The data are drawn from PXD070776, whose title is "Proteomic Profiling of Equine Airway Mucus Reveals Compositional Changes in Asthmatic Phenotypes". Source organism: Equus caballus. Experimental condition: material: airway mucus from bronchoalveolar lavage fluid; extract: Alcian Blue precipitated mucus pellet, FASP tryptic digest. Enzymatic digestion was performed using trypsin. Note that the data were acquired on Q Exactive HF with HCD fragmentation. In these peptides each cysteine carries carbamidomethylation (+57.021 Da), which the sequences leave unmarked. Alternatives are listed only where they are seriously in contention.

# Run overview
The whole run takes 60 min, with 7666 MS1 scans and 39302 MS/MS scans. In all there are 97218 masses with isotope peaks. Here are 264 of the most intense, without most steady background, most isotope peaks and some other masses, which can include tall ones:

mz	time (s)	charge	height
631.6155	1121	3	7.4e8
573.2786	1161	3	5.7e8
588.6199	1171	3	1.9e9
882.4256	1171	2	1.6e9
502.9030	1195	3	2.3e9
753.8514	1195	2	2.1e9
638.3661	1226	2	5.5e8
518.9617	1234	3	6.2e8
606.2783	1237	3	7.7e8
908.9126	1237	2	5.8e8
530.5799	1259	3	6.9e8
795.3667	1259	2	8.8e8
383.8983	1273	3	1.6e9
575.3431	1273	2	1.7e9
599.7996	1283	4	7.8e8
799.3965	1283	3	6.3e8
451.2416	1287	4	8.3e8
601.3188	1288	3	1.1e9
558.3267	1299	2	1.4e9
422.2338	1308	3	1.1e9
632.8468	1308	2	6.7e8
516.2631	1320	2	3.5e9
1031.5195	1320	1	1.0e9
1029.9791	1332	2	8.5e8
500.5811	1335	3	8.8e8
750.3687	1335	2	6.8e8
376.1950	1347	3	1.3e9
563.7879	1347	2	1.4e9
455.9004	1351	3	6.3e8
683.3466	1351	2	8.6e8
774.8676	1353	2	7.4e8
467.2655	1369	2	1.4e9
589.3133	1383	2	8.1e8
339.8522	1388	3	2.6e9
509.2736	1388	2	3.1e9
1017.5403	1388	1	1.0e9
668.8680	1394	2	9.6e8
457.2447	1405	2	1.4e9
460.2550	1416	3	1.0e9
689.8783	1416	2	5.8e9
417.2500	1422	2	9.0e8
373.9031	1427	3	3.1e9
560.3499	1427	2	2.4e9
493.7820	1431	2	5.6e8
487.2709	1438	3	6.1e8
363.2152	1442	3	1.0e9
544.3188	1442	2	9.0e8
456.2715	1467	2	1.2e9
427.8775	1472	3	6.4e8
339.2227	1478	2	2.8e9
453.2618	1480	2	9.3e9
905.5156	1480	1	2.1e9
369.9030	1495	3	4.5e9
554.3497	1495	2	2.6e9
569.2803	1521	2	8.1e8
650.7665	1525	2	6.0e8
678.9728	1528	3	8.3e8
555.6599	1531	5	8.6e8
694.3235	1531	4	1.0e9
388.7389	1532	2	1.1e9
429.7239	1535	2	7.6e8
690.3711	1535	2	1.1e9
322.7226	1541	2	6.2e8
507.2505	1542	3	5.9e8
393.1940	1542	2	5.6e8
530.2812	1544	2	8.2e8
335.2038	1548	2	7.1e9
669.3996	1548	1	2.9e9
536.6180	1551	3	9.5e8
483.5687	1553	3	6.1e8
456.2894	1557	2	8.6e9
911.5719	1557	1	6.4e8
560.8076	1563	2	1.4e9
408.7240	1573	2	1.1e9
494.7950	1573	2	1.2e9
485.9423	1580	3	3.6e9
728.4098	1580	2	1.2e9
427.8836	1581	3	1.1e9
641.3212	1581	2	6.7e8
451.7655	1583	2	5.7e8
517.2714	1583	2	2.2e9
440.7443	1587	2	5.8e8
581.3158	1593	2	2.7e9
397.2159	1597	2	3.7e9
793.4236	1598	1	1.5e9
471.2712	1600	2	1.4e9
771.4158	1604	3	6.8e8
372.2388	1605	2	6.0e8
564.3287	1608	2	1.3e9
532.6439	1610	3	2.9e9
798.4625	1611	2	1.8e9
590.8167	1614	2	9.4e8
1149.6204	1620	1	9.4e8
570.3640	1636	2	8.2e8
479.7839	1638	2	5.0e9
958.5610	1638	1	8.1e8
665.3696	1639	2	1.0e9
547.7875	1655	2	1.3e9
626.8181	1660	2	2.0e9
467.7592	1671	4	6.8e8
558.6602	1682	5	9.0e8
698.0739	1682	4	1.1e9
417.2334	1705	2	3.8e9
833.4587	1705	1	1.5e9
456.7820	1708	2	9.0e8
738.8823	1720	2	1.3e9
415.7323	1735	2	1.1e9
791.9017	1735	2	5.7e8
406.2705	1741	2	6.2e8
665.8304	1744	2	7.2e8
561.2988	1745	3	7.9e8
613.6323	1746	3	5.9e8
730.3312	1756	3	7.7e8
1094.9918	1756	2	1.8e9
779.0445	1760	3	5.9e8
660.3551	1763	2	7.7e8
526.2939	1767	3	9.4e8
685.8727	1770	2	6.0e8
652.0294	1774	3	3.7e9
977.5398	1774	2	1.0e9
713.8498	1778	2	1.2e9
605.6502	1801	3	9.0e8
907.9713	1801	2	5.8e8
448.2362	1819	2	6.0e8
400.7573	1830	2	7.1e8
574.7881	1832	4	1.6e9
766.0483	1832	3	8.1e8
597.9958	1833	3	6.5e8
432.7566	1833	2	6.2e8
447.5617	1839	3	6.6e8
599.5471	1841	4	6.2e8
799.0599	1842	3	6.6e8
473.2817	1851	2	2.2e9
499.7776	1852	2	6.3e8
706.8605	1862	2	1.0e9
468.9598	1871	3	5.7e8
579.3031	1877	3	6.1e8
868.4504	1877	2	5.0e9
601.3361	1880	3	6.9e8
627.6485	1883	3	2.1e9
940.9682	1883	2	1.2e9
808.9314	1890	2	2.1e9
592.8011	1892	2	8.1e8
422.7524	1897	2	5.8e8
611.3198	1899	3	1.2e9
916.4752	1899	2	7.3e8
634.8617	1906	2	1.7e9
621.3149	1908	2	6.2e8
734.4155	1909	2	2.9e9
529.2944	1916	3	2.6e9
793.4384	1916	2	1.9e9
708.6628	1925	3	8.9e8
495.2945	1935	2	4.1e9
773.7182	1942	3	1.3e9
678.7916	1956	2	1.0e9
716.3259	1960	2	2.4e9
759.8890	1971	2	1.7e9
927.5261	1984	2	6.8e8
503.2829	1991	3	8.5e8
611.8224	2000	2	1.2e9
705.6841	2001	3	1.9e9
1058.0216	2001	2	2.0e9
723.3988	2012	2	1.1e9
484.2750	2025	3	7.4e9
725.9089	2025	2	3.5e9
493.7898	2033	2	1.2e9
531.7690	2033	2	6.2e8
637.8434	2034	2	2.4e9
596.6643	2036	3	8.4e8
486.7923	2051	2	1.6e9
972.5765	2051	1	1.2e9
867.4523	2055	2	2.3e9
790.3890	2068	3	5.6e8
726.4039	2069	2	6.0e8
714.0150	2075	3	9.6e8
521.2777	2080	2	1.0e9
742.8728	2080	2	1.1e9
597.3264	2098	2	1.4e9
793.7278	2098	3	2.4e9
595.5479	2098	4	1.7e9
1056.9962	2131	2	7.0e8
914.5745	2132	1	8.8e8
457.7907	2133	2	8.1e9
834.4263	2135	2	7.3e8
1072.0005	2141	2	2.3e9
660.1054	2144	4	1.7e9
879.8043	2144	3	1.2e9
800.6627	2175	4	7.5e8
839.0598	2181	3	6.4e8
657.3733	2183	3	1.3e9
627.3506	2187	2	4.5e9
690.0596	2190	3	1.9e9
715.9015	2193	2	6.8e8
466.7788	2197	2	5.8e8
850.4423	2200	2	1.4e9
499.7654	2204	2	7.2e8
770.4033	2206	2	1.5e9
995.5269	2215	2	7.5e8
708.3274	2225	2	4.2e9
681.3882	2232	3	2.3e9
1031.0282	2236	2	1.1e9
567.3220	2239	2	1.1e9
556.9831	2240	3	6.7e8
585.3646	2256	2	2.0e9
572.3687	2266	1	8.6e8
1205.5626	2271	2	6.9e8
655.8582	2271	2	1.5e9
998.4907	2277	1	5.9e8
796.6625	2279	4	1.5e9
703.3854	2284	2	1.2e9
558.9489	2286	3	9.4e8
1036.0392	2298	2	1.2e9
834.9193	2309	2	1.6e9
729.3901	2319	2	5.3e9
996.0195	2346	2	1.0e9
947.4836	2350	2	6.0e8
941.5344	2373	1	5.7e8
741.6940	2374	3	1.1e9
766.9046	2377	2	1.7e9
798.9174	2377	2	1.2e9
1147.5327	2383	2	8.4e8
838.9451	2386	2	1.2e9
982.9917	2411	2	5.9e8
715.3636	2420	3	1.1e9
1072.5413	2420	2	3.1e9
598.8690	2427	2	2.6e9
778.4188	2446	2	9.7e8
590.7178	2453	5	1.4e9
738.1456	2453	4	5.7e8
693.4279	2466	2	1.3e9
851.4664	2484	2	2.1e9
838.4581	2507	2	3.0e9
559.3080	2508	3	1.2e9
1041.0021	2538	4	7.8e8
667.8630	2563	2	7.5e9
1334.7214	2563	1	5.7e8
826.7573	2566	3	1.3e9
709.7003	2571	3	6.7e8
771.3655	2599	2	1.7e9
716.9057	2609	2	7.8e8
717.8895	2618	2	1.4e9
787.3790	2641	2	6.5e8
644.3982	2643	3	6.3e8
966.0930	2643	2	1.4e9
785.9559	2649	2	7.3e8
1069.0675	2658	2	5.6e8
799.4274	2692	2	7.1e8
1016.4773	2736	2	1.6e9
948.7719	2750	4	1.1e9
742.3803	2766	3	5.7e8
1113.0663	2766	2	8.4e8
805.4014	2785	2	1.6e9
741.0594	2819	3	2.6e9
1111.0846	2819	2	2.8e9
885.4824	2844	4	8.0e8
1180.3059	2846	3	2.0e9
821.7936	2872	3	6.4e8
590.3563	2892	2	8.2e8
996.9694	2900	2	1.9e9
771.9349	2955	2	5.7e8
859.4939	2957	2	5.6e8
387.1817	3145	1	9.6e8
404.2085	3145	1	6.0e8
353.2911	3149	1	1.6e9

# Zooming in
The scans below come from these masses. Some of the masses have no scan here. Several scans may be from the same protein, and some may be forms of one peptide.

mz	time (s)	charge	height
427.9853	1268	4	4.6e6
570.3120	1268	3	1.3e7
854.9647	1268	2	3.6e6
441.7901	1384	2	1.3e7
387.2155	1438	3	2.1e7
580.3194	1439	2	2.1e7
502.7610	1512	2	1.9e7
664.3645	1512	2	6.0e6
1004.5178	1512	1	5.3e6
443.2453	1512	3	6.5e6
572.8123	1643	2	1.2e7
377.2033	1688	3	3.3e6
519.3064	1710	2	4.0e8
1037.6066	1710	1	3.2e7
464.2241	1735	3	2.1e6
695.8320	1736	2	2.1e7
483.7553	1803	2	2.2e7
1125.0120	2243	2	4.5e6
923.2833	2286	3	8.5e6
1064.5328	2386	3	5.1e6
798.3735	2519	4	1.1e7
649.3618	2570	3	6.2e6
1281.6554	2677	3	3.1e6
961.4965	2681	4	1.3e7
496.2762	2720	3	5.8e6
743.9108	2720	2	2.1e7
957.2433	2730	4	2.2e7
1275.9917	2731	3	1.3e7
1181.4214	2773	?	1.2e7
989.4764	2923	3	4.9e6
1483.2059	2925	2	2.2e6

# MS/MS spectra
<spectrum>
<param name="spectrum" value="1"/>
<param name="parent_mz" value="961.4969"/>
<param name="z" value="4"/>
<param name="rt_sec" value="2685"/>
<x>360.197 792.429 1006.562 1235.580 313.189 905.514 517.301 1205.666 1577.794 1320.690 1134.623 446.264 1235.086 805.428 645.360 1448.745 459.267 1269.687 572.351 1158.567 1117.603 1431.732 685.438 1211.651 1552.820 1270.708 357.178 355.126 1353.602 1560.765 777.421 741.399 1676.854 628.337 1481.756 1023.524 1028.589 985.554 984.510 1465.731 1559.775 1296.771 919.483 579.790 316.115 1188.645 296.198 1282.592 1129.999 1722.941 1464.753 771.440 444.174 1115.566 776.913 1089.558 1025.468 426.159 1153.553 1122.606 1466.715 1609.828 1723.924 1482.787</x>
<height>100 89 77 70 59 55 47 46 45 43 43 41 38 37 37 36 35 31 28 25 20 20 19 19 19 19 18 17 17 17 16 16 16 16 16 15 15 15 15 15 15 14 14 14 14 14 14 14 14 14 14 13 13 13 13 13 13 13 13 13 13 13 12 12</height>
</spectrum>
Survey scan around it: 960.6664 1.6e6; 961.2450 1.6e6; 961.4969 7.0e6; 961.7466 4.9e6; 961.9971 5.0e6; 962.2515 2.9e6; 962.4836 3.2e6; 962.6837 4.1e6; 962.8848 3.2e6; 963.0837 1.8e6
Matched peaks: {"446.26": "y4+", "517.30": "y5+ +A", "645.36": "y6+ +Q", "792.43": "y7+ +F", "905.51": "y8+ +L", "1006.56": "y9+ +T", "1134.62": "y10+ +Q", "1205.67": "y11+ +A", "1320.69": "y12+ +D", "1448.75": "y13+ +Q", "1577.79": "y14+ +E", "1676.85": "y15+ +V", "360.20": "b3+ +M(ox)LV", "459.27": "b4+ +V", "572.35": "b5+ +L", "685.44": "b6+ +L", "1269.69": "b11+", "741.40": "b13++ +PD", "1552.82": "b14+ +A", "776.91": "b14++", "1609.83": "b15+ +G", "805.43": "b15++", "1722.94": "b16+ +I", "919.48": "b17++ +D", "628.34": "y6-NH3+", "1117.60": "y10-NH3+", "1188.65": "y11-NH3+", "1431.73": "y13-NH3+", "1559.78": "y14-H2O+", "1560.77": "y14-NH3+", "296.20": "b3-CH4SO+", "1464.75": "b13-NH3+", "313.19": "internal LQA", "316.12": "internal DEA", "357.18": "internal QVE", "444.17": "internal DEAQ", "777.42": "b14++ isotope"}
Top candidate: M(ox)LVVLLQANRDPDAGIDEAQVEQDAQTLFQAGELK as its M+1 isotope - firm
Source protein: Annexin (ANXA5, A0A3Q2I5B6)

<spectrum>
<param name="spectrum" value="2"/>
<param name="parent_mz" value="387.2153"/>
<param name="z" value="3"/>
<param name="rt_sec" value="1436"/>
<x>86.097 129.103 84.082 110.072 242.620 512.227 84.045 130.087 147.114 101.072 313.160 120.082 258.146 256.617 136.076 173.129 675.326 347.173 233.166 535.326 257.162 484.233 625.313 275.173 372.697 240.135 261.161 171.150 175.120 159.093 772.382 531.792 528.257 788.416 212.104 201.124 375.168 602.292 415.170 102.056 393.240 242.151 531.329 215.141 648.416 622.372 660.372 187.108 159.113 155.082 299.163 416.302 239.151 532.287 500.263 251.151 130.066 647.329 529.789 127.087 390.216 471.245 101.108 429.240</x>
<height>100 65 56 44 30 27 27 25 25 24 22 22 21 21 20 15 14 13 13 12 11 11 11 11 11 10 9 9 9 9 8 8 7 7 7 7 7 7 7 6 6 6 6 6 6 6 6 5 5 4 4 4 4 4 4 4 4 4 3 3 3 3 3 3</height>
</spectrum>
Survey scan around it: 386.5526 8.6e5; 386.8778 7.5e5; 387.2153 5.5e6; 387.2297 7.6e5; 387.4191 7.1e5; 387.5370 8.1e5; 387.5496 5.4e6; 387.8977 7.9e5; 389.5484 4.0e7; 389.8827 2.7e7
Matched peaks: {"147.11": "y1+ +K", "275.17": "y2+ +Q", "535.33": "y4+ +FI", "648.42": "y5+ +L", "393.24": "y6++ +H", "531.79": "y9++ +GGY", "155.08": "b2+ +PG", "212.10": "b3+ +G", "375.17": "b4+ +Y", "512.23": "b5+ +H", "256.62": "b5++", "625.31": "b6+ +L", "313.16": "b6++", "772.38": "b7+ +F", "129.10": "y1-H2O+", "130.09": "y1-NH3+", "257.16": "y2-H2O+", "258.15": "y2-NH3+", "127.09": "a2+", "347.17": "a4+", "484.23": "a5+", "233.17": "internal LF-CO", "242.15": "internal IQ", "251.15": "internal HL", "261.16": "internal LF", "84.05": "Imm-Q-NH3", "84.08": "Imm-K-NH3", "86.10": "Imm-L/I", "101.07": "Imm-Q", "101.11": "Imm-K", "110.07": "Imm-H", "120.08": "Imm-F", "136.08": "Imm-Y"}
Top candidate: PGGYHLFIQK - firm
Source protein: Guanylate binding protein 1 (GBP1, F7D8W6)

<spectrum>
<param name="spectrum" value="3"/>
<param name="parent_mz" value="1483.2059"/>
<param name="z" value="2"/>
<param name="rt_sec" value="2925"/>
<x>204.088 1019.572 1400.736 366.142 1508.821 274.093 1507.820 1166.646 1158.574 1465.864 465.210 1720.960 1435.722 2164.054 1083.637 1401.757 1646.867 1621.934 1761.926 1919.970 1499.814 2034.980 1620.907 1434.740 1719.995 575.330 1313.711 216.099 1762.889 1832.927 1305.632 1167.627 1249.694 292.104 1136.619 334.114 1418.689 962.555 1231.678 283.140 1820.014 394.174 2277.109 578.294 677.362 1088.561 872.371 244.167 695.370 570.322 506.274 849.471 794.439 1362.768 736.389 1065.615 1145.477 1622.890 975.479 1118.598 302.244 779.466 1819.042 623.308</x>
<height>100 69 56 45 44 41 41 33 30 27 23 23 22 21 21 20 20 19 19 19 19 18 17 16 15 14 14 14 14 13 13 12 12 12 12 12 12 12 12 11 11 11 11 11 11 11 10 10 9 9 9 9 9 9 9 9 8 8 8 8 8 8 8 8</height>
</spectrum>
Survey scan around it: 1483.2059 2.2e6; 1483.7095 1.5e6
Matched peaks: {"575.33": "y4+", "1019.57": "y8+", "1166.65": "y9+ +F", "1313.71": "y10+ +F", "1400.74": "y11+ +S", "1499.81": "y12+ +V", "1646.87": "y13+ +F", "1761.93": "y14+ +D", "1832.93": "y15+ +A", "1919.97": "y16+ +S", "2034.98": "y17+ +D", "2164.05": "y18+ +E", "2277.11": "y19+ +L"}
Top candidate: SSPSNSELEDSADFVSFFPTFVWTLR - firm
Source protein: Guanylate binding protein 1 (GBP1, F7D8W6)

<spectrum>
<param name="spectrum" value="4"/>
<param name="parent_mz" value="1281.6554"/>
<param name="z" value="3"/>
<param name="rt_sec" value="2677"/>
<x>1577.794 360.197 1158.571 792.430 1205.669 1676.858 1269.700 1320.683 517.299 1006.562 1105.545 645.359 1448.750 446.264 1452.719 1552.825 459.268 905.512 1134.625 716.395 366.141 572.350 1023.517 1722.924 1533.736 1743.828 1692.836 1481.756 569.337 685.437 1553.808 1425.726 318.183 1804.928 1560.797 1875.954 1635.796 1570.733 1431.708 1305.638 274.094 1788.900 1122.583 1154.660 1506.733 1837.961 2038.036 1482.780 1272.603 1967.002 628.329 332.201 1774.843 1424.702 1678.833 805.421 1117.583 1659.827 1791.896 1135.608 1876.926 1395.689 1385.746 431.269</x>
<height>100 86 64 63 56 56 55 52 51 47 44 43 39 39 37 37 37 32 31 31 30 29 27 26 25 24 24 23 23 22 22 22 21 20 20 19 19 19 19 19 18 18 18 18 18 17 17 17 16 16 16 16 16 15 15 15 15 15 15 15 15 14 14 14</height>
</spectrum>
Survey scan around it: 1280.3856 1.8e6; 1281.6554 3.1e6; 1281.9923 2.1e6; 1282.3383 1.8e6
Matched peaks: {"446.26": "y4+", "517.30": "y5+ +A", "645.36": "y6+ +Q", "792.43": "y7+ +F", "905.51": "y8+ +L", "1006.56": "y9+ +T", "1134.63": "y10+ +Q", "1205.67": "y11+ +A", "1320.68": "y12+ +D", "1448.75": "y13+ +Q", "1577.79": "y14+ +E", "1676.86": "y15+ +V", "1804.93": "y16+ +Q", "1875.95": "y17+ +A", "1635.80": "y30++", "360.20": "b3+ +M(ox)LV", "459.27": "b4+ +V", "572.35": "b5+ +L", "685.44": "b6+ +L", "1154.66": "b10+", "1269.70": "b11+ +D", "1552.83": "b14+ +PDA", "805.42": "b15++ +G", "1722.92": "b16+ +I", "1837.96": "b17+ +D", "1967.00": "b18+ +E", "2038.04": "b19+ +A", "1791.90": "b33++", "628.33": "y6-NH3+", "1117.58": "y10-NH3+", "1431.71": "y13-NH3+", "1659.83": "y15-NH3+", "1506.73": "y28-NH3++", "1570.73": "y29-NH3++", "569.34": "b10-NH3++", "332.20": "a3+", "431.27": "a4+"}
Top candidate: M(ox)LVVLLQANRDPDAGIDEAQVEQDAQTLFQAGELK as its M+1 isotope - firm
Source protein: Annexin (ANXA5, A0A3Q2I5B6)

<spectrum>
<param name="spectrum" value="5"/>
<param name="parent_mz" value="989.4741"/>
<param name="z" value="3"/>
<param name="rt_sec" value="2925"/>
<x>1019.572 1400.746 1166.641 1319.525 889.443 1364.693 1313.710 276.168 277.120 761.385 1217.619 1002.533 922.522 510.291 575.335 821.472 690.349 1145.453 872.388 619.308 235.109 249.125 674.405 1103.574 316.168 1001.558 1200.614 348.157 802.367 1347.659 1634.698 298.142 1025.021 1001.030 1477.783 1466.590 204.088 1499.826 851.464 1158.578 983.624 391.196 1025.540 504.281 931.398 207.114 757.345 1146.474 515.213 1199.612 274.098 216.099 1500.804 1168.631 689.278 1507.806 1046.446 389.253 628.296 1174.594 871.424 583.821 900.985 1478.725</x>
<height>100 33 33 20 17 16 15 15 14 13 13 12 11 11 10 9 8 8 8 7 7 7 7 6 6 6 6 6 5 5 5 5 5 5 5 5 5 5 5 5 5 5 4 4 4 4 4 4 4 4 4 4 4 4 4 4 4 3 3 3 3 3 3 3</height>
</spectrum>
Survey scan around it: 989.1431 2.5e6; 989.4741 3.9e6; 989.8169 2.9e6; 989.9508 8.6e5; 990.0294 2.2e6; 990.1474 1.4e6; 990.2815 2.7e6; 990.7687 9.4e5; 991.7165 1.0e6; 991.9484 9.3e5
Matched peaks: {"389.25": "y3+ +TLR", "575.34": "y4+ +W", "674.41": "y5+ +V", "821.47": "y6+ +F", "922.52": "y7+ +T", "1019.57": "y8+ +P", "510.29": "y8++", "1166.64": "y9+ +F", "583.82": "y9++", "1313.71": "y10+ +F", "1400.75": "y11+ +S", "1499.83": "y12+ +V", "1347.66": "y23++", "689.28": "b7+", "802.37": "b8+ +L", "931.40": "b9+ +E", "1046.45": "b10+ +D", "1319.53": "b13+ +SAD", "1466.59": "b14+ +F", "1001.56": "y8-H2O+", "1002.53": "y8-NH3+", "1634.70": "b16-H2O+", "207.11": "internal SF-CO", "235.11": "internal SF", "249.13": "internal TF", "515.21": "internal PSNSE", "628.30": "internal PSNSEL"}
Top candidate: SSPSNSELEDSADFVSFFPTFVWTLR as its M+1 isotope - firm
Source protein: Guanylate binding protein 1 (GBP1, F7D8W6)

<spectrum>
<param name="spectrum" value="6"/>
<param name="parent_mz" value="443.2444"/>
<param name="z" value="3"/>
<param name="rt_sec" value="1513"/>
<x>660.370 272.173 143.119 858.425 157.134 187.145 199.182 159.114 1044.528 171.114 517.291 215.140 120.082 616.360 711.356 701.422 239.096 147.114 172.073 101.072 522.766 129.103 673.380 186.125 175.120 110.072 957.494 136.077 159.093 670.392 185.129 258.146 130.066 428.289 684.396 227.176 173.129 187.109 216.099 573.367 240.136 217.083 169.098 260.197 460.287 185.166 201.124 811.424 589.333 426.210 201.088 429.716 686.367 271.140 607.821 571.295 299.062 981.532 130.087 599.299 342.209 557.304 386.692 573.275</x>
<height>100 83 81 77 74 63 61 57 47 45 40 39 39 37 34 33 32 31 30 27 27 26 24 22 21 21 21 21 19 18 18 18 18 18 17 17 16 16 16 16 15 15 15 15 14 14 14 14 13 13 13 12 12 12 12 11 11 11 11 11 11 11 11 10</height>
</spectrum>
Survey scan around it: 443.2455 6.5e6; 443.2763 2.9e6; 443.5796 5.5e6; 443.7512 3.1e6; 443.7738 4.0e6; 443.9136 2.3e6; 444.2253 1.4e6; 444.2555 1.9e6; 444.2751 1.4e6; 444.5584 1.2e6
Matched peaks: {"711.36": "y6+", "858.43": "y7+ +F", "429.72": "y7++", "957.49": "y8+ +V", "1044.53": "y9+ +S", "522.77": "y9++", "607.82": "y11++ +GI", "171.11": "b2+ +LG", "216.10": "y2-H2O+", "217.08": "y2-NH3+", "143.12": "a2+", "240.14": "internal GIS-H2O", "258.15": "internal GIS", "101.07": "Imm-Q", "110.07": "Imm-H", "120.08": "Imm-F"}
Top candidate: LGISVFSRPHQS - firm
Source protein: Transmembrane protein 14C (LOC100630350, A0A9L0SDW9)

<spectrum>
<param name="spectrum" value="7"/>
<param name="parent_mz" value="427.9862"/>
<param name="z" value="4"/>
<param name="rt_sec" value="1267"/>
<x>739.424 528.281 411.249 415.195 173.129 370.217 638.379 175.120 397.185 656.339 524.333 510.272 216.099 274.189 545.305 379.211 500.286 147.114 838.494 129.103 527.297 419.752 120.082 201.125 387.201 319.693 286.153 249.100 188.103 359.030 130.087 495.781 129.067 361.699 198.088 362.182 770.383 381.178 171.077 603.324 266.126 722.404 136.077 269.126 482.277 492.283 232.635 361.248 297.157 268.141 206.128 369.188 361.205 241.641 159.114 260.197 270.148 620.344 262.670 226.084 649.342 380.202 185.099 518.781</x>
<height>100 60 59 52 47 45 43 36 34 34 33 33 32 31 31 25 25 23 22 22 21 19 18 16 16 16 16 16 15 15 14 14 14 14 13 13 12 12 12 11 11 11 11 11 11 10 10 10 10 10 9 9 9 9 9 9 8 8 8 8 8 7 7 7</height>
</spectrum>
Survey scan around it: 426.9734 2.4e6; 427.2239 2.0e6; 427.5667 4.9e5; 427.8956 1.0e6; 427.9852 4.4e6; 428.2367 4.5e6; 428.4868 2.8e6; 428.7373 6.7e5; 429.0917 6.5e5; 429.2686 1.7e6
Matched peaks: {"175.12": "y1+ +R", "274.19": "y2+ +V", "411.25": "y3+ +H", "206.13": "y3++", "524.33": "y4+ +L", "262.67": "y4++", "638.38": "y5+ +N", "319.69": "y5++", "739.42": "y6+ +T", "370.22": "y6++", "838.49": "y7+ +V", "419.75": "y7++", "527.30": "y9++ +NT", "286.15": "b2+ +ER", "415.20": "b3+ +E", "528.28": "b4+ +L", "656.34": "b5+ +Q", "770.38": "b6+ +N", "722.40": "y6-NH3+", "361.70": "y6-NH3++", "518.78": "y9-NH3++", "268.14": "b2-H2O+", "269.13": "b2-NH3+", "397.19": "b3-H2O+", "510.27": "b4-H2O+", "387.20": "a3+", "500.29": "a4+", "173.13": "internal TV-CO", "188.10": "internal NT-CO", "198.09": "internal NT-H2O", "201.13": "internal TV", "216.10": "internal NT"}
Top candidate: ERELQNTVTNLHVR - firm
Source protein: Secretory carrier-associated membrane protein (SCAMP2, A0A9L0RBN2)

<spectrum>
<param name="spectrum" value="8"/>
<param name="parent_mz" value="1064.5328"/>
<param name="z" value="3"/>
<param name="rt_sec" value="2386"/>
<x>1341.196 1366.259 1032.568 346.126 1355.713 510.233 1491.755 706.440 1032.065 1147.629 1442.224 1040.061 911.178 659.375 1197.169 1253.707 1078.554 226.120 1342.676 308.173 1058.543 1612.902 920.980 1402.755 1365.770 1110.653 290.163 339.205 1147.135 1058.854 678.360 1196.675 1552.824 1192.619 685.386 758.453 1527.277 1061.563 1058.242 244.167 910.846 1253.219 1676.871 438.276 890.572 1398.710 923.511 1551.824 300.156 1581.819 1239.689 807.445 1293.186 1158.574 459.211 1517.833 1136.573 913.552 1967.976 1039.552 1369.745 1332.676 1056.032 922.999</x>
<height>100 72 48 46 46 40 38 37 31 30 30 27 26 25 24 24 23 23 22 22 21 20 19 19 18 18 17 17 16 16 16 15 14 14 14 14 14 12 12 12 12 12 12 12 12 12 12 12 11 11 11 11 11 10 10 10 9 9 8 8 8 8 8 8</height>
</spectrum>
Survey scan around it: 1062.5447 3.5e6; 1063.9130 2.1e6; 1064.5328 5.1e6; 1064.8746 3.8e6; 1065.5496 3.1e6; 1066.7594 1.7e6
Matched peaks: none
Top candidate: not identified

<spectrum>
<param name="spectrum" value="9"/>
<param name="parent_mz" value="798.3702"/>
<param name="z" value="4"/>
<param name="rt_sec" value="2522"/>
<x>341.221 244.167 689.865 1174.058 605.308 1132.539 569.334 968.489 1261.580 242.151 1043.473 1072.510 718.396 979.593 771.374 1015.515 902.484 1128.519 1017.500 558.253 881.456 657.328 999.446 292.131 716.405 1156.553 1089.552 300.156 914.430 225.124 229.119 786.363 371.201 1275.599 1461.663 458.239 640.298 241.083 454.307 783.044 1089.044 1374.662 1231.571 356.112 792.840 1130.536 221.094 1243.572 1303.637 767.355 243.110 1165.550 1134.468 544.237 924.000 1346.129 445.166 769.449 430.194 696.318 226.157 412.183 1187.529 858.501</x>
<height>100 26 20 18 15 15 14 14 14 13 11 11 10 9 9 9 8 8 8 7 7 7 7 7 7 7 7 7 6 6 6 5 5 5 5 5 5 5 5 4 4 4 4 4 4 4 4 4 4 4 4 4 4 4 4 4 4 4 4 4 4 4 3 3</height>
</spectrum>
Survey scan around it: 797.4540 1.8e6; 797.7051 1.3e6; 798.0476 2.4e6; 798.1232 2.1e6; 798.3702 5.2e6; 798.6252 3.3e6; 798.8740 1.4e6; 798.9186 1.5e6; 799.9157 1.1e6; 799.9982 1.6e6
Matched peaks: {"371.20": "y3+ +HSK", "458.24": "y4+ +S", "605.31": "y5+ +F", "718.40": "y6+ +I", "881.46": "y7+ +Y", "968.49": "y8+ +S", "1128.52": "y9+ +C", "1275.60": "y10+ +F", "1461.66": "y12+ +AD", "1174.06": "y19++", "783.04": "y19+++", "1231.57": "y20++ +D", "242.15": "b2+ +LQ", "1165.55": "y19-NH3++", "225.12": "b2-NH3+"}
Top candidate: LQEEDLDPEFREQVADFCSYIFSHSK as its M+1 isotope - good
Source protein: Guanylate binding protein 1 (GBP1, F7D8W6)

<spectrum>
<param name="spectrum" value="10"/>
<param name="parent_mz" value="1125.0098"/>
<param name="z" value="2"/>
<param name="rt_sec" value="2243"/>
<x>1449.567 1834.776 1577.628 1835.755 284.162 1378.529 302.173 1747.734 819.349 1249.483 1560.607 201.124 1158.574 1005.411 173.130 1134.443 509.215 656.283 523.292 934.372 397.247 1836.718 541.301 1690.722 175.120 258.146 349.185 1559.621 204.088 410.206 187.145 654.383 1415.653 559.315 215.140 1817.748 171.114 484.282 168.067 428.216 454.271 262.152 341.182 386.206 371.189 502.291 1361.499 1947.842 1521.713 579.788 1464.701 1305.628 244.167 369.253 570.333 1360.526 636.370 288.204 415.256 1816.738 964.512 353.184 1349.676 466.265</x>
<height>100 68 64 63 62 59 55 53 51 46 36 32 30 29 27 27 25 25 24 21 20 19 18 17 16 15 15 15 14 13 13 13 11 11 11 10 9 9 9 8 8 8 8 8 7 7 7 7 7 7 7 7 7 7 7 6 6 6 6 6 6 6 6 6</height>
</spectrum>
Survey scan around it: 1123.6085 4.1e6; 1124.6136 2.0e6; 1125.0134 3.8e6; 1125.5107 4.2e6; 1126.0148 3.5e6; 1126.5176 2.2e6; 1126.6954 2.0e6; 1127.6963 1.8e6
Matched peaks: {"175.12": "y1+ +R", "262.15": "y2+ +S", "349.19": "y3+ +S", "509.22": "y4+ +C", "656.28": "y5+ +F", "819.35": "y6+ +Y", "934.37": "y7+ +D", "1005.41": "y8+ +A", "1249.48": "y10+ +DE", "1378.53": "y11+ +E", "1449.57": "y12+ +A", "1577.63": "y13+ +Q", "1690.72": "y14+ +L", "1747.73": "y15+ +G", "1834.78": "y16+ +S", "1947.84": "y17+ +I", "201.12": "b2+ +SL", "302.17": "b3+ +T", "415.26": "b4+ +I", "502.29": "b5+ +S", "559.32": "b6+ +G", "1360.53": "y11-H2O+", "1361.50": "y11-NH3+", "1559.62": "y13-H2O+", "1560.61": "y13-NH3+", "1816.74": "y16-H2O+", "1817.75": "y16-NH3+", "284.16": "b3-H2O+", "397.25": "b4-H2O+", "484.28": "b5-H2O+", "541.30": "b6-H2O+", "654.38": "b7-H2O+", "173.13": "a2+", "171.11": "internal GL", "187.15": "internal LT-CO", "215.14": "internal LT", "258.15": "internal ISG", "386.21": "internal SGLQ"}
Top candidate: SLTISGLQAEDEADYFCSSR - firm
Source protein: Ig-like domain-containing protein (F6Z4A7)

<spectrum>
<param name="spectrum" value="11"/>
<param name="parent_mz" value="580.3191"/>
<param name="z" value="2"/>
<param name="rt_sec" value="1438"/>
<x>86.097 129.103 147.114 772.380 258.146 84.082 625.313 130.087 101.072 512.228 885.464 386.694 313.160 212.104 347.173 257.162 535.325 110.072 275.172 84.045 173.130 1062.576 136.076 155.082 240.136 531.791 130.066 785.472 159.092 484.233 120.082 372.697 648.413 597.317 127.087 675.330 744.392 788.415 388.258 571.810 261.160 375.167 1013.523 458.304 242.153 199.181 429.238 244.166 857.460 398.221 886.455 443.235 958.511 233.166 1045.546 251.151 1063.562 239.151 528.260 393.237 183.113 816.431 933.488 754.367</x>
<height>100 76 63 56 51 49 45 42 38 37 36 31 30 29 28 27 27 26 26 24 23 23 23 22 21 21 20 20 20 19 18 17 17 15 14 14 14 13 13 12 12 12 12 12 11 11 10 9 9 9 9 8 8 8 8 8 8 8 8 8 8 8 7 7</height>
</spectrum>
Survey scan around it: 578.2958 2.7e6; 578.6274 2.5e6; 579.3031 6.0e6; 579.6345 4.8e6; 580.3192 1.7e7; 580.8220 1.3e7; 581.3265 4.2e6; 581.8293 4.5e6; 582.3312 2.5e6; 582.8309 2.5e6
Same neutral mass as scan 2, in a different charge state and at about the same time. Shared peaks include scan 2's b6++, b7+, y1+, y2+, y4+, y5+, y6++ and y9++.
Matched peaks: {"147.11": "y1+ +K", "275.17": "y2+ +Q", "388.26": "y3+ +I", "535.33": "y4+ +F", "648.41": "y5+ +L", "785.47": "y6+ +H", "393.24": "y6++", "1062.58": "y9+ +GGY", "531.79": "y9++", "155.08": "b2+ +PG", "212.10": "b3+ +G", "375.17": "b4+ +Y", "512.23": "b5+ +H", "625.31": "b6+ +L", "313.16": "b6++", "772.38": "b7+ +F", "386.69": "b7++", "885.46": "b8+ +I", "443.24": "b8++", "1013.52": "b9+ +Q", "129.10": "y1-H2O+", "130.09": "y1-NH3+", "257.16": "y2-H2O+", "258.15": "y2-NH3+", "1045.55": "y9-NH3+", "754.37": "b7-H2O+", "127.09": "a2+", "347.17": "a4+", "484.23": "a5+", "597.32": "a6+", "571.81": "precursor-NH3++", "233.17": "internal LF-CO", "242.15": "internal IQ", "251.15": "internal HL", "261.16": "internal LF", "398.22": "internal HLF", "84.05": "Imm-Q-NH3", "84.08": "Imm-K-NH3", "86.10": "Imm-L/I", "101.07": "Imm-Q", "110.07": "Imm-H", "120.08": "Imm-F", "136.08": "Imm-Y"}
Top candidate: PGGYHLFIQK - firm
Source protein: Guanylate binding protein 1 (GBP1, F7D8W6)

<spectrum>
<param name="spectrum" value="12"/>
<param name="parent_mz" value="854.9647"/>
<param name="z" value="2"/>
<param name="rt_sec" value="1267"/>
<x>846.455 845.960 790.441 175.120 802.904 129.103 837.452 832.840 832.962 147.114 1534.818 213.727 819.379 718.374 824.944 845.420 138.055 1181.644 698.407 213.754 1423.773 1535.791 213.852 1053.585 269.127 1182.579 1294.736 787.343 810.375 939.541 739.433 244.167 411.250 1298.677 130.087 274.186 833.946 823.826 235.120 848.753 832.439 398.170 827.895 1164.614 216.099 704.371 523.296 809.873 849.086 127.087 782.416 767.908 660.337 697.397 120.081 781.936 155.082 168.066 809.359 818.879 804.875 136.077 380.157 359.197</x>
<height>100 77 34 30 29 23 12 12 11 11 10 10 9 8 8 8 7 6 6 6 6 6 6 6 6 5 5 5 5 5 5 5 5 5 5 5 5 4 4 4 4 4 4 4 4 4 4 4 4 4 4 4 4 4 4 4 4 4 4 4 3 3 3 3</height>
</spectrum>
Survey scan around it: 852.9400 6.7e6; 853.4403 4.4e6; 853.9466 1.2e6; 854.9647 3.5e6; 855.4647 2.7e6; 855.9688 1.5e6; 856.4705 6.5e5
Same neutral mass as scan 7, in a different charge state and at about the same time. Shared peaks include that scan's y1+, y2+, y3+ and y6+.
Matched peaks: {"175.12": "y1+ +R", "274.19": "y2+ +V", "411.25": "y3+ +H", "739.43": "y6+ +TNL", "939.54": "y8+ +TV", "1053.59": "y9+ +N", "1181.64": "y10+ +Q", "1294.74": "y11+ +L", "1423.77": "y12+ +E", "790.44": "y13++ +R", "1298.68": "b11+", "718.37": "b12++ +H", "1534.82": "b13+ +V", "767.91": "b13++", "1164.61": "y10-NH3+", "781.94": "y13-NH3++", "269.13": "b2-NH3+", "398.17": "b3-NH3+", "845.96": "precursor-H2O++", "846.46": "precursor-NH3++", "216.10": "internal NT"}
Top candidate: ERELQNTVTNLHVR - firm
Source protein: Secretory carrier-associated membrane protein (SCAMP2, A0A9L0RBN2)

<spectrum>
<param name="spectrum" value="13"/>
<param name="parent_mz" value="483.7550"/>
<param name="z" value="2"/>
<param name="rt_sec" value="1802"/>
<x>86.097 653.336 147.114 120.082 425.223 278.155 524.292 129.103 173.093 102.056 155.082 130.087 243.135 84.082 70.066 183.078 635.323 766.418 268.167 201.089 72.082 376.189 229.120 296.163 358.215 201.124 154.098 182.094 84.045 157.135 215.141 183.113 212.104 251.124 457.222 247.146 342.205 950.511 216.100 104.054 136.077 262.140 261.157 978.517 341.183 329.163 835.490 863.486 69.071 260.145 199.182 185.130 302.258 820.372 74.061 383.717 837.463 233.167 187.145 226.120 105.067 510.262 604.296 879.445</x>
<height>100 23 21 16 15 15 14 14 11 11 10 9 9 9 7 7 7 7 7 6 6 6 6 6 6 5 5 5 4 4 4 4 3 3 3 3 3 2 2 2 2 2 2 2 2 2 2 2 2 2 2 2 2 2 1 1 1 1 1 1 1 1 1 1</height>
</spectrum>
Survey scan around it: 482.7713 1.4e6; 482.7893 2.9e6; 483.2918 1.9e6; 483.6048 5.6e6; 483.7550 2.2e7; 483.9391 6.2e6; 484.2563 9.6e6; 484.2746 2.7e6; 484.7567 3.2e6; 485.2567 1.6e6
Matched peaks: {"147.11": "y1+ +K", "278.16": "y2+ +M", "425.22": "y3+ +F", "524.29": "y4+ +V", "653.34": "y5+ +E", "766.42": "y6+ +I", "383.72": "y6++", "837.46": "y7+ +A", "201.09": "b2+ +EA", "129.10": "y1-H2O+", "130.09": "y1-NH3+", "260.15": "y2-H2O+", "635.32": "y5-H2O+", "183.08": "b2-H2O+", "296.16": "b3-H2O+", "102.06": "a1+", "173.09": "a2+", "157.14": "internal AI-CO", "185.13": "internal AI", "201.12": "internal EV-CO", "215.14": "internal IE-CO", "229.12": "internal EV", "243.14": "internal IE", "247.15": "internal VF", "342.21": "internal IEV", "376.19": "internal EVF", "72.08": "Imm-V", "84.05": "Imm-E-H2O", "84.08": "Imm-K-NH3", "86.10": "Imm-L/I", "104.05": "Imm-M", "120.08": "Imm-F"}
Top candidate: EAIEVFMK - firm
Source protein: Guanylate binding protein 1 (GBP1, F7D8W6)

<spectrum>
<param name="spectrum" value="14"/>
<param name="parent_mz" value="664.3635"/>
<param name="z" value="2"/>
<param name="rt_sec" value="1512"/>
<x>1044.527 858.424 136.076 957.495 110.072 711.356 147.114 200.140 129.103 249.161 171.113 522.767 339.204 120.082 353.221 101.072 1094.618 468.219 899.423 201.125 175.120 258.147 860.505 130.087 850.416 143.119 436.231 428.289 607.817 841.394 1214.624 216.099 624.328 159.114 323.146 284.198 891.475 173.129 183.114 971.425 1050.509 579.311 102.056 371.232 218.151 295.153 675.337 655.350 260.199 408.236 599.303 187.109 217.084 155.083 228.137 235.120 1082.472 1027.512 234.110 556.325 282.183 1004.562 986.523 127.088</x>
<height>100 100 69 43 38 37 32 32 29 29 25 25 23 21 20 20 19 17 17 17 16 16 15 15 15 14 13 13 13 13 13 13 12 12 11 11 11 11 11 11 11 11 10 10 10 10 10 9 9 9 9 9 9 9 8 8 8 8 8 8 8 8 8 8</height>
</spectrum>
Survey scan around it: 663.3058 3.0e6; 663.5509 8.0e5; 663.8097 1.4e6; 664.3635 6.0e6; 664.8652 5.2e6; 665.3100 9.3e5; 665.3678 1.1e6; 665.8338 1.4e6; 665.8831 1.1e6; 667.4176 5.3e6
Same neutral mass as scan 6, at another charge and at about the same time. The peaks in common include that scan's b2+, y6+, y7+, y8+, y9+, y9++ and y11++.
Matched peaks: {"234.11": "y2+ +QS", "468.22": "y4+ +PH", "624.33": "y5+ +R", "711.36": "y6+ +S", "858.42": "y7+ +F", "957.50": "y8+ +V", "1044.53": "y9+ +S", "522.77": "y9++", "579.31": "y10++ +I", "1214.62": "y11+ +G", "607.82": "y11++", "171.11": "b2+ +LG", "284.20": "b3+ +I", "371.23": "b4+ +S", "860.51": "b8+", "1094.62": "b10+ +PH", "216.10": "y2-H2O+", "217.08": "y2-NH3+", "841.39": "y7-NH3+", "1027.51": "y9-NH3+", "599.30": "y11-NH3++", "353.22": "b4-H2O+", "143.12": "a2+", "655.35": "precursor-H2O++", "159.11": "internal SV-CO", "173.13": "internal IS-CO", "183.11": "internal IS-H2O", "187.11": "internal SV", "201.13": "internal IS", "235.12": "internal PH", "258.15": "internal GIS", "101.07": "Imm-Q", "110.07": "Imm-H", "120.08": "Imm-F"}
Top candidate: LGISVFSRPHQS - firm
Source protein: Transmembrane protein 14C (LOC100630350, A0A9L0SDW9)

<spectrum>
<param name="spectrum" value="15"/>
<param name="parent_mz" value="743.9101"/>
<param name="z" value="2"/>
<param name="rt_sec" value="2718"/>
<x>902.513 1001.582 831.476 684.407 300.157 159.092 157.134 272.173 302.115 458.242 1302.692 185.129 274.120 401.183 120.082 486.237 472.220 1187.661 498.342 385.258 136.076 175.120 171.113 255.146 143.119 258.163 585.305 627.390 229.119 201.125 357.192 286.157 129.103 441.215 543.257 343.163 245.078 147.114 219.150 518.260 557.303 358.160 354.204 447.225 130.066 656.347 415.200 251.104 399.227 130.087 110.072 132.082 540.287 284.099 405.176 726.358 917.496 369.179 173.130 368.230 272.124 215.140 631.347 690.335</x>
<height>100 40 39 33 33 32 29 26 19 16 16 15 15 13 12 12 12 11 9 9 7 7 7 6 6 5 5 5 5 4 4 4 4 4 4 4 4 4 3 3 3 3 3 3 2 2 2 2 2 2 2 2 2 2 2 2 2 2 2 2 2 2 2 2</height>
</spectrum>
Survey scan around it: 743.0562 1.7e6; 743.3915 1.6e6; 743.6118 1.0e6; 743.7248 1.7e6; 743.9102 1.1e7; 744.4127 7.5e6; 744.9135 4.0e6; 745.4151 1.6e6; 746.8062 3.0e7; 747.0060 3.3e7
Matched peaks: {"175.12": "y1+ +R", "272.17": "y2+ +P", "385.26": "y3+ +I", "498.34": "y4+ +I", "627.39": "y5+ +E", "684.41": "y6+ +G", "831.48": "y7+ +F", "902.51": "y8+ +A", "1001.58": "y9+ +V", "1187.66": "y10+ +W", "1302.69": "y11+ +D", "185.13": "b2+ +AI", "300.16": "b3+ +D", "486.24": "b4+ +W", "585.31": "b5+ +V", "656.35": "b6+ +A", "255.15": "y2-NH3+", "368.23": "y3-NH3+", "157.13": "a2+", "458.24": "a4+", "143.12": "internal VA-CO", "171.11": "internal VA", "201.13": "internal ID-CO", "229.12": "internal ID", "258.16": "internal WV-CO", "274.12": "internal DW-CO", "286.16": "internal WV", "302.12": "internal DW", "357.19": "internal WVA", "401.18": "internal DWV", "405.18": "internal AFGE", "415.20": "internal IDW", "447.23": "internal FGEI", "472.22": "internal DWVA", "120.08": "Imm-F", "159.09": "Imm-W"}
Top candidate: AIDWVAFGEIIPR - firm
Source protein: ATP synthase peripheral stalk subunit d (ATP5PD, A0A9L0TAI0)

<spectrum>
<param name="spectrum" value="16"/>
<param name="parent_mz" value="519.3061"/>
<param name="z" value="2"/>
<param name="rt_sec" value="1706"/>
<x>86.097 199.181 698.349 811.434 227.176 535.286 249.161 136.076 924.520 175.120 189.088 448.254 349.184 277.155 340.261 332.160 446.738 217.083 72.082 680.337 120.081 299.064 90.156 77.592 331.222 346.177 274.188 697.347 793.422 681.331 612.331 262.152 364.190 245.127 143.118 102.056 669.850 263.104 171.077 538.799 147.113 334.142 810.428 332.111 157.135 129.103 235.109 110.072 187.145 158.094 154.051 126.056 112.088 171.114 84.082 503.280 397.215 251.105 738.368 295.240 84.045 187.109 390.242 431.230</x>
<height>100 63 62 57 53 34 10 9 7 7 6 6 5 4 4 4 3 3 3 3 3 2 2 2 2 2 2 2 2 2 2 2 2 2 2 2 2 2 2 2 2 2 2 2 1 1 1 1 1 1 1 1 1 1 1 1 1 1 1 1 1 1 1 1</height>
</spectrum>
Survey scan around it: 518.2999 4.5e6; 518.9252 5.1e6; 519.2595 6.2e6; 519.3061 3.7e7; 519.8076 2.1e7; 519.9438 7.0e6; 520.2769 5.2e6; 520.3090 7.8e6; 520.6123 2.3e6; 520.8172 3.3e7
Matched peaks: {"175.12": "y1+ +R", "262.15": "y2+ +S", "349.18": "y3+ +S", "448.25": "y4+ +V", "535.29": "y5+ +S", "698.35": "y6+ +Y", "811.43": "y7+ +I", "924.52": "y8+ +L", "227.18": "b2+ +LL", "340.26": "b3+ +I", "158.09": "y1-NH3+", "245.13": "y2-NH3+", "332.16": "y3-NH3+", "431.23": "y4-NH3+", "680.34": "y6-H2O+", "793.42": "y7-H2O+", "397.22": "y7-H2O++", "199.18": "a2+", "187.11": "internal SV", "249.16": "internal IY-CO", "251.11": "internal YS", "277.16": "internal IY", "346.18": "internal IYS-H2O", "364.19": "internal IYS", "390.24": "internal LIY", "72.08": "Imm-V", "86.10": "Imm-L/I", "112.09": "Imm-R-NH3", "136.08": "Imm-Y"}
Top candidate: LLIYSVSSR - firm
Source protein: Ig-like domain-containing protein (F6Z4A7)

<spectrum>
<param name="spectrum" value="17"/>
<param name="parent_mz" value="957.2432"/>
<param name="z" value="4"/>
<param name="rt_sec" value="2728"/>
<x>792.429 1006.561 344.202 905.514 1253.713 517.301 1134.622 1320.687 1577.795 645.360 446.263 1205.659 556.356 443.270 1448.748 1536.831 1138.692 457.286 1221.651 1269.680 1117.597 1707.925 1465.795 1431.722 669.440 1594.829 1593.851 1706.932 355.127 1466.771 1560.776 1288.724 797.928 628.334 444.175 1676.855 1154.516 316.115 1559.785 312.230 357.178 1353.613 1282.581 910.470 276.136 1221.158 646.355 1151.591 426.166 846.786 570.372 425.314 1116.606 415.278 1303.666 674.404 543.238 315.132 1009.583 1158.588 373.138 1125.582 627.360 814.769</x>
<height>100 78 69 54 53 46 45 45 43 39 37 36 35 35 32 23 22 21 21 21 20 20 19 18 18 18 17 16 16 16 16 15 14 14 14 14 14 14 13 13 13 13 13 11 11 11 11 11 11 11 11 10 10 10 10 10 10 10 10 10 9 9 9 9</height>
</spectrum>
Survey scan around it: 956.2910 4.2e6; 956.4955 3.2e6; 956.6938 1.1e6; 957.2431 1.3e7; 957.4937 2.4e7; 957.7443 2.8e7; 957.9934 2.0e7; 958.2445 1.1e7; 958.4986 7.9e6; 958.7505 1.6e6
Matched peaks: {"446.26": "y4+", "517.30": "y5+ +A", "645.36": "y6+ +Q", "792.43": "y7+ +F", "905.51": "y8+ +L", "1006.56": "y9+ +T", "1134.62": "y10+ +Q", "1205.66": "y11+ +A", "1320.69": "y12+ +D", "1448.75": "y13+ +Q", "1577.80": "y14+ +E", "1676.86": "y15+ +V", "344.20": "b3+ +MLV", "443.27": "b4+ +V", "556.36": "b5+ +L", "669.44": "b6+ +L", "1138.69": "b10+", "1253.71": "b11+ +D", "627.36": "b11++", "1465.80": "b13+ +PD", "1536.83": "b14+ +A", "1593.85": "b15+ +G", "1706.93": "b16+ +I", "628.33": "y6-NH3+", "1116.61": "y10-H2O+", "1117.60": "y10-NH3+", "1303.67": "y12-NH3+", "1431.72": "y13-NH3+", "1559.79": "y14-H2O+", "1560.78": "y14-NH3+", "415.28": "a4+", "276.14": "internal FQ", "312.23": "internal LVV", "315.13": "internal QDA", "316.12": "internal DEA", "355.13": "internal EQD-H2O", "357.18": "internal QVE", "373.14": "internal EQD", "425.31": "internal LVVL", "444.18": "internal DEAQ", "1707.93": "b16+ isotope"}
Top candidate: MLVVLLQANRDPDAGIDEAQVEQDAQTLFQAGELK - firm
Source protein: Annexin (ANXA5, A0A3Q2I5B6)

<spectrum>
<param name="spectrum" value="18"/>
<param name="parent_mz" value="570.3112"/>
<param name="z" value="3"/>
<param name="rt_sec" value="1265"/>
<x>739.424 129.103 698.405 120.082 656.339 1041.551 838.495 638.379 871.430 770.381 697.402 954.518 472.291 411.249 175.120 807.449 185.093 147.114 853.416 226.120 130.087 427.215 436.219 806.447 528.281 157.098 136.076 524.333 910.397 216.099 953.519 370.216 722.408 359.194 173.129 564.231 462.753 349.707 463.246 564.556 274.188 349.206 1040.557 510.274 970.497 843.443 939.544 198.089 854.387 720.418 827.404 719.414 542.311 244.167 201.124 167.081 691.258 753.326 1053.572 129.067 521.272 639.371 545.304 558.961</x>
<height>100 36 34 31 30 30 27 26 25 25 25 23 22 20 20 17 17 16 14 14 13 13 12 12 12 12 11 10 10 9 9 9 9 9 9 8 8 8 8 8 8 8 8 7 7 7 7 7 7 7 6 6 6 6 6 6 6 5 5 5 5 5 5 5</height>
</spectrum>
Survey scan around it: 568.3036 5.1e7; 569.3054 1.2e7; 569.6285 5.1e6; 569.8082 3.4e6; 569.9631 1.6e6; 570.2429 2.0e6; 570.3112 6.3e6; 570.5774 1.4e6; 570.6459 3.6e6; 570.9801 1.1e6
Same neutral mass as scan 12, in a different charge state and at about the same time. Shared peaks include scan 12's y1+, y2+, y3+, y6+ and y8+.
Matched peaks: {"175.12": "y1+ +R", "274.19": "y2+ +V", "411.25": "y3+ +H", "524.33": "y4+ +L", "638.38": "y5+ +N", "739.42": "y6+ +T", "370.22": "y6++", "838.50": "y7+ +V", "939.54": "y8+ +T", "528.28": "b4+", "656.34": "b5+ +Q", "770.38": "b6+ +N", "871.43": "b7+ +T", "436.22": "b7++", "970.50": "b8+ +V", "510.27": "b4-H2O+", "853.42": "b7-H2O+", "427.22": "b7-H2O++", "173.13": "internal TV-CO", "198.09": "internal NT-H2O", "201.12": "internal TV", "216.10": "internal NT"}
Top candidate: ERELQNTVTNLHVR - firm
Source protein: Secretory carrier-associated membrane protein (SCAMP2, A0A9L0RBN2)

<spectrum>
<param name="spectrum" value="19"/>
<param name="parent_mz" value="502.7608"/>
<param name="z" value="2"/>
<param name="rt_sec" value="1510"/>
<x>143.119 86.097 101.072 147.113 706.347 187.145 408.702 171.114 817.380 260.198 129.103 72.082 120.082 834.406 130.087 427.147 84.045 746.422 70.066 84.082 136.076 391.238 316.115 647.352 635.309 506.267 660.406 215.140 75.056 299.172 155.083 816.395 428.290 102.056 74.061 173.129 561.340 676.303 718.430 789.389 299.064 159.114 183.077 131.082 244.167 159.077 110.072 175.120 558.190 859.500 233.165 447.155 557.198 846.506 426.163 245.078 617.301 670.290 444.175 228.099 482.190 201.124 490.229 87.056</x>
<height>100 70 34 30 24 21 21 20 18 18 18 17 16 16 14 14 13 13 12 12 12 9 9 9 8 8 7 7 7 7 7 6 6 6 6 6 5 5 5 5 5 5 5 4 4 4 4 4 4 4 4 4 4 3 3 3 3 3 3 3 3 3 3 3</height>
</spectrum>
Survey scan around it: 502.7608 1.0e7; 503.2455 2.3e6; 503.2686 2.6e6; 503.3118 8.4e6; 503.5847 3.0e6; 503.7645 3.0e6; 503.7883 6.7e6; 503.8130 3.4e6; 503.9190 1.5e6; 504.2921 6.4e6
Matched peaks: {"147.11": "y1+ +K", "260.20": "y2+ +L", "391.24": "y3+ +M", "506.27": "y4+ +D", "635.31": "y5+ +E", "706.35": "y6+ +A", "834.41": "y7+ +Q", "171.11": "b2+ +GI", "299.17": "b3+ +Q", "129.10": "y1-H2O+", "130.09": "y1-NH3+", "617.30": "y5-H2O+", "816.40": "y7-H2O+", "817.38": "y7-NH3+", "408.70": "y7-H2O++", "143.12": "a2+", "245.08": "internal ED", "316.12": "internal AED", "444.18": "internal QAED", "447.16": "internal AEDM", "84.05": "Imm-E-H2O", "84.08": "Imm-K-NH3", "86.10": "Imm-L/I", "101.07": "Imm-Q", "102.06": "Imm-E"}
Top candidate: GIQAEDMLK - firm
Source protein: Guanylate binding protein 1 (GBP1, F7D8W6)

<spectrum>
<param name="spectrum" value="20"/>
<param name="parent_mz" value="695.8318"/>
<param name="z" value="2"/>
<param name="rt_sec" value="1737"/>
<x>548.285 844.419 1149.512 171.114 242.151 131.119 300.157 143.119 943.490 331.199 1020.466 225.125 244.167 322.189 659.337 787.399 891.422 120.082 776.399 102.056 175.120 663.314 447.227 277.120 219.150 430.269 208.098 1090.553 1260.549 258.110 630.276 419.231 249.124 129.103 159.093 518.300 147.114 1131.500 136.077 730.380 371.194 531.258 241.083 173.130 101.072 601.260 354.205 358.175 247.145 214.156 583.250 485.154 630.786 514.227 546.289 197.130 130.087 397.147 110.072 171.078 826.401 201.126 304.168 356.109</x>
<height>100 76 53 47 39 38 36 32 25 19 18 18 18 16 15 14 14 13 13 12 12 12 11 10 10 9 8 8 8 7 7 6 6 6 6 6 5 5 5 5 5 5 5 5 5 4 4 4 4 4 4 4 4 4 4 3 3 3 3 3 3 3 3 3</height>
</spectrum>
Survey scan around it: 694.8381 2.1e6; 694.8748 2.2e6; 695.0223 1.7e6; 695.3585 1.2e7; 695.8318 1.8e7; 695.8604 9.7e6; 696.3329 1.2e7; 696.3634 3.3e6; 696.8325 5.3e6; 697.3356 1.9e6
Matched peaks: {"175.12": "y1+ +R", "322.19": "y2+ +F", "548.29": "y4+ +PE", "663.31": "y5+ +D", "776.40": "y6+ +L", "891.42": "y7+ +D", "1020.47": "y8+ +E", "1149.51": "y9+ +E", "242.15": "b2+ +LQ", "371.19": "b3+ +E", "531.26": "y4-NH3+", "1131.50": "y9-H2O+", "1260.55": "y10-NH3+", "225.13": "b2-NH3+", "214.16": "a2+", "101.07": "Imm-Q", "102.06": "Imm-E", "120.08": "Imm-F"}
Top candidate: LQEEDLDPEFR - firm
Source protein: Guanylate binding protein 1 (GBP1, F7D8W6)

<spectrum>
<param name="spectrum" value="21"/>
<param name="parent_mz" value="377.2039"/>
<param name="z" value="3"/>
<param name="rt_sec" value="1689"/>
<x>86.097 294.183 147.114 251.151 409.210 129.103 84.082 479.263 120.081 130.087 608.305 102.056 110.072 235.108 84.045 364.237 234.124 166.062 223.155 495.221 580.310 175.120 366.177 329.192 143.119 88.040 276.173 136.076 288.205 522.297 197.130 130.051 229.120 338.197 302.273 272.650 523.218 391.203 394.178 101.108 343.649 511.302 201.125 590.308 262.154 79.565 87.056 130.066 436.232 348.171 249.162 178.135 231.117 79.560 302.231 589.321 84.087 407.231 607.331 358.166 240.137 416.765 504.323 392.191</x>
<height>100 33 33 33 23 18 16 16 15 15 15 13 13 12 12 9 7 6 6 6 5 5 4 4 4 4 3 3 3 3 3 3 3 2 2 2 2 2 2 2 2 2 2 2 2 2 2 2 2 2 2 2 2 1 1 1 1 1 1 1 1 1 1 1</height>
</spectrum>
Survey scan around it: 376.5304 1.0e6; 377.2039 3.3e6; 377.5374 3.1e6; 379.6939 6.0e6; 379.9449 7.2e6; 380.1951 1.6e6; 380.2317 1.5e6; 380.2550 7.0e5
Matched peaks: {"147.11": "y1+ +K", "294.18": "y2+ +F", "409.21": "y3+ +D", "522.30": "y4+ +I", "251.15": "b2+ +LH", "364.24": "b3+ +I", "479.26": "b4+ +D", "240.14": "b4++", "608.31": "b5+ +E", "129.10": "y1-H2O+", "130.09": "y1-NH3+", "276.17": "y2-H2O+", "391.20": "y3-H2O+", "223.16": "a2+", "580.31": "a5+", "201.13": "internal ID-CO", "229.12": "internal ID", "366.18": "internal HID", "495.22": "internal HIDE", "84.05": "Imm-E-H2O", "84.08": "Imm-K-NH3", "86.10": "Imm-L/I", "88.04": "Imm-D", "101.11": "Imm-K", "102.06": "Imm-E", "110.07": "Imm-H", "120.08": "Imm-F"}
Top candidate: LHIDEIDFK - firm
Source protein: Vascular cell adhesion protein 1 (VCAM1, F6WUE0)

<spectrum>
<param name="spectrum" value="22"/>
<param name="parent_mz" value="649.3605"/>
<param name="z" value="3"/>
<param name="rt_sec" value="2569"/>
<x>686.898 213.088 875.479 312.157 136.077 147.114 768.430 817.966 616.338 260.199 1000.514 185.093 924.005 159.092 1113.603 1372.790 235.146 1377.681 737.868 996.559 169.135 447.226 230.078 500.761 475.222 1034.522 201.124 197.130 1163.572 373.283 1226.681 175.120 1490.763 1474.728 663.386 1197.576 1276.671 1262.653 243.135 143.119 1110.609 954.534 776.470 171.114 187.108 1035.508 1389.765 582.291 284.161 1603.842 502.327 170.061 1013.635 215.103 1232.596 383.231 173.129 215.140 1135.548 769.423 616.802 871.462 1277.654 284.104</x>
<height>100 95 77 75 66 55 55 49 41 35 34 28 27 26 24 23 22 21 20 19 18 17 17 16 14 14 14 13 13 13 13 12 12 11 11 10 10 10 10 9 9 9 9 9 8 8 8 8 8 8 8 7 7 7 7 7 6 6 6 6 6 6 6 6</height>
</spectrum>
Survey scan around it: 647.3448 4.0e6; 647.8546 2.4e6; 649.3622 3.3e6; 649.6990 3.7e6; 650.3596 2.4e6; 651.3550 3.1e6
Matched peaks: {"147.11": "y1+ +K", "260.20": "y2+ +L", "373.28": "y3+ +L", "502.33": "y4+ +E", "1013.64": "y8+", "1372.79": "y11+ +PFD", "686.90": "y11++", "768.43": "y12++ +Y", "817.97": "y13++ +V", "875.48": "y14++ +D", "924.01": "y15++ +P", "616.34": "y15+++", "197.13": "b2+ +VP", "312.16": "b3+ +D", "169.14": "a2+", "284.16": "a3+", "185.09": "internal PD-CO", "187.11": "internal DV-CO", "213.09": "internal PD", "215.10": "internal DV", "215.14": "internal LE-CO", "243.14": "internal LE", "475.22": "internal PDVY", "136.08": "Imm-Y"}
Top candidate: VPDVYPFDRLEIELLK - firm
Source protein: Vascular cell adhesion protein 1 (VCAM1, F6WUE0)

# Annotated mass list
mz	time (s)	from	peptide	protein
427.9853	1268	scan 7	ERELQNTVTNLHVR	SCAMP2
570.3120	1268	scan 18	ERELQNTVTNLHVR	SCAMP2
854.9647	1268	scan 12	ERELQNTVTNLHVR	SCAMP2
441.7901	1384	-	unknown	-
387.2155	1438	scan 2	PGGYHLFIQK	GBP1
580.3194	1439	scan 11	PGGYHLFIQK	GBP1
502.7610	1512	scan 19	GIQAEDMLK	GBP1
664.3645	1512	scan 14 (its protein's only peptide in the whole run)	LGISVFSRPHQS	Transmembrane protein 14C (A0A9L0SDW9) (rests on one peptide)
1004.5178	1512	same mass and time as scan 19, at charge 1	GIQAEDMLK	GBP1
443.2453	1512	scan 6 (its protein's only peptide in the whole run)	LGISVFSRPHQS	Transmembrane protein 14C (A0A9L0SDW9) (rests on one peptide)
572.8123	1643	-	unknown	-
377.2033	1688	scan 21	LHIDEIDFK	VCAM1
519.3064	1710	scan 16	LLIYSVSSR	Ig-like domain-containing protein (F6Z4A7)
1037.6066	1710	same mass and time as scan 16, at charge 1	LLIYSVSSR	Ig-like domain-containing protein (F6Z4A7)
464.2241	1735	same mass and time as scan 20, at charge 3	LQEEDLDPEFR	GBP1
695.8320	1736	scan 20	LQEEDLDPEFR	GBP1
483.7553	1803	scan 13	EAIEVFMK	GBP1
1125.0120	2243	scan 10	SLTISGLQAEDEADYFCSSR	Ig-like domain-containing protein (F6Z4A7)
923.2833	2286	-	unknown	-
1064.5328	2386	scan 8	unknown	-
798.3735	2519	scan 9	LQEEDLDPEFREQVADFCSYIFSHSK as its M+1 isotope	GBP1
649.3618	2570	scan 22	VPDVYPFDRLEIELLK	VCAM1
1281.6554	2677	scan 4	M(ox)LVVLLQANRDPDAGIDEAQVEQDAQTLFQAGELK as its M+1 isotope	ANXA5
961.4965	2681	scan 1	M(ox)LVVLLQANRDPDAGIDEAQVEQDAQTLFQAGELK as its M+1 isotope	ANXA5
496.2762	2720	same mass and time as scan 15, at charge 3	AIDWVAFGEIIPR	ATP5PD
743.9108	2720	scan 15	AIDWVAFGEIIPR	ATP5PD
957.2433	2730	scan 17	MLVVLLQANRDPDAGIDEAQVEQDAQTLFQAGELK	ANXA5
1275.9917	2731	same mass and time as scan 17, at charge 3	MLVVLLQANRDPDAGIDEAQVEQDAQTLFQAGELK	ANXA5
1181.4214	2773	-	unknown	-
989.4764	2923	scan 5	SSPSNSELEDSADFVSFFPTFVWTLR as its M+1 isotope	GBP1
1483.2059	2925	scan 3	SSPSNSELEDSADFVSFFPTFVWTLR	GBP1

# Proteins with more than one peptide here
- Scans 2, 3, 5, 9, 11, 13, 19 and 20: 6 peptides of Guanylate binding protein 1 (GBP1, F7D8W6). These scans cover residues 156-181, 251-276, 361-368, 428-437 and 452-460 of its 594 residues.
- Scans 10 and 16: 2 peptides of Ig-like domain-containing protein (F6Z4A7). These scans cover residues 128-136 and 154-173 of its 180 residues.
- Scans 21 and 22: 2 peptides of Vascular cell adhesion protein 1 (VCAM1, F6WUE0). These scans cover residues 239-247 and 467-482 of its 779 residues.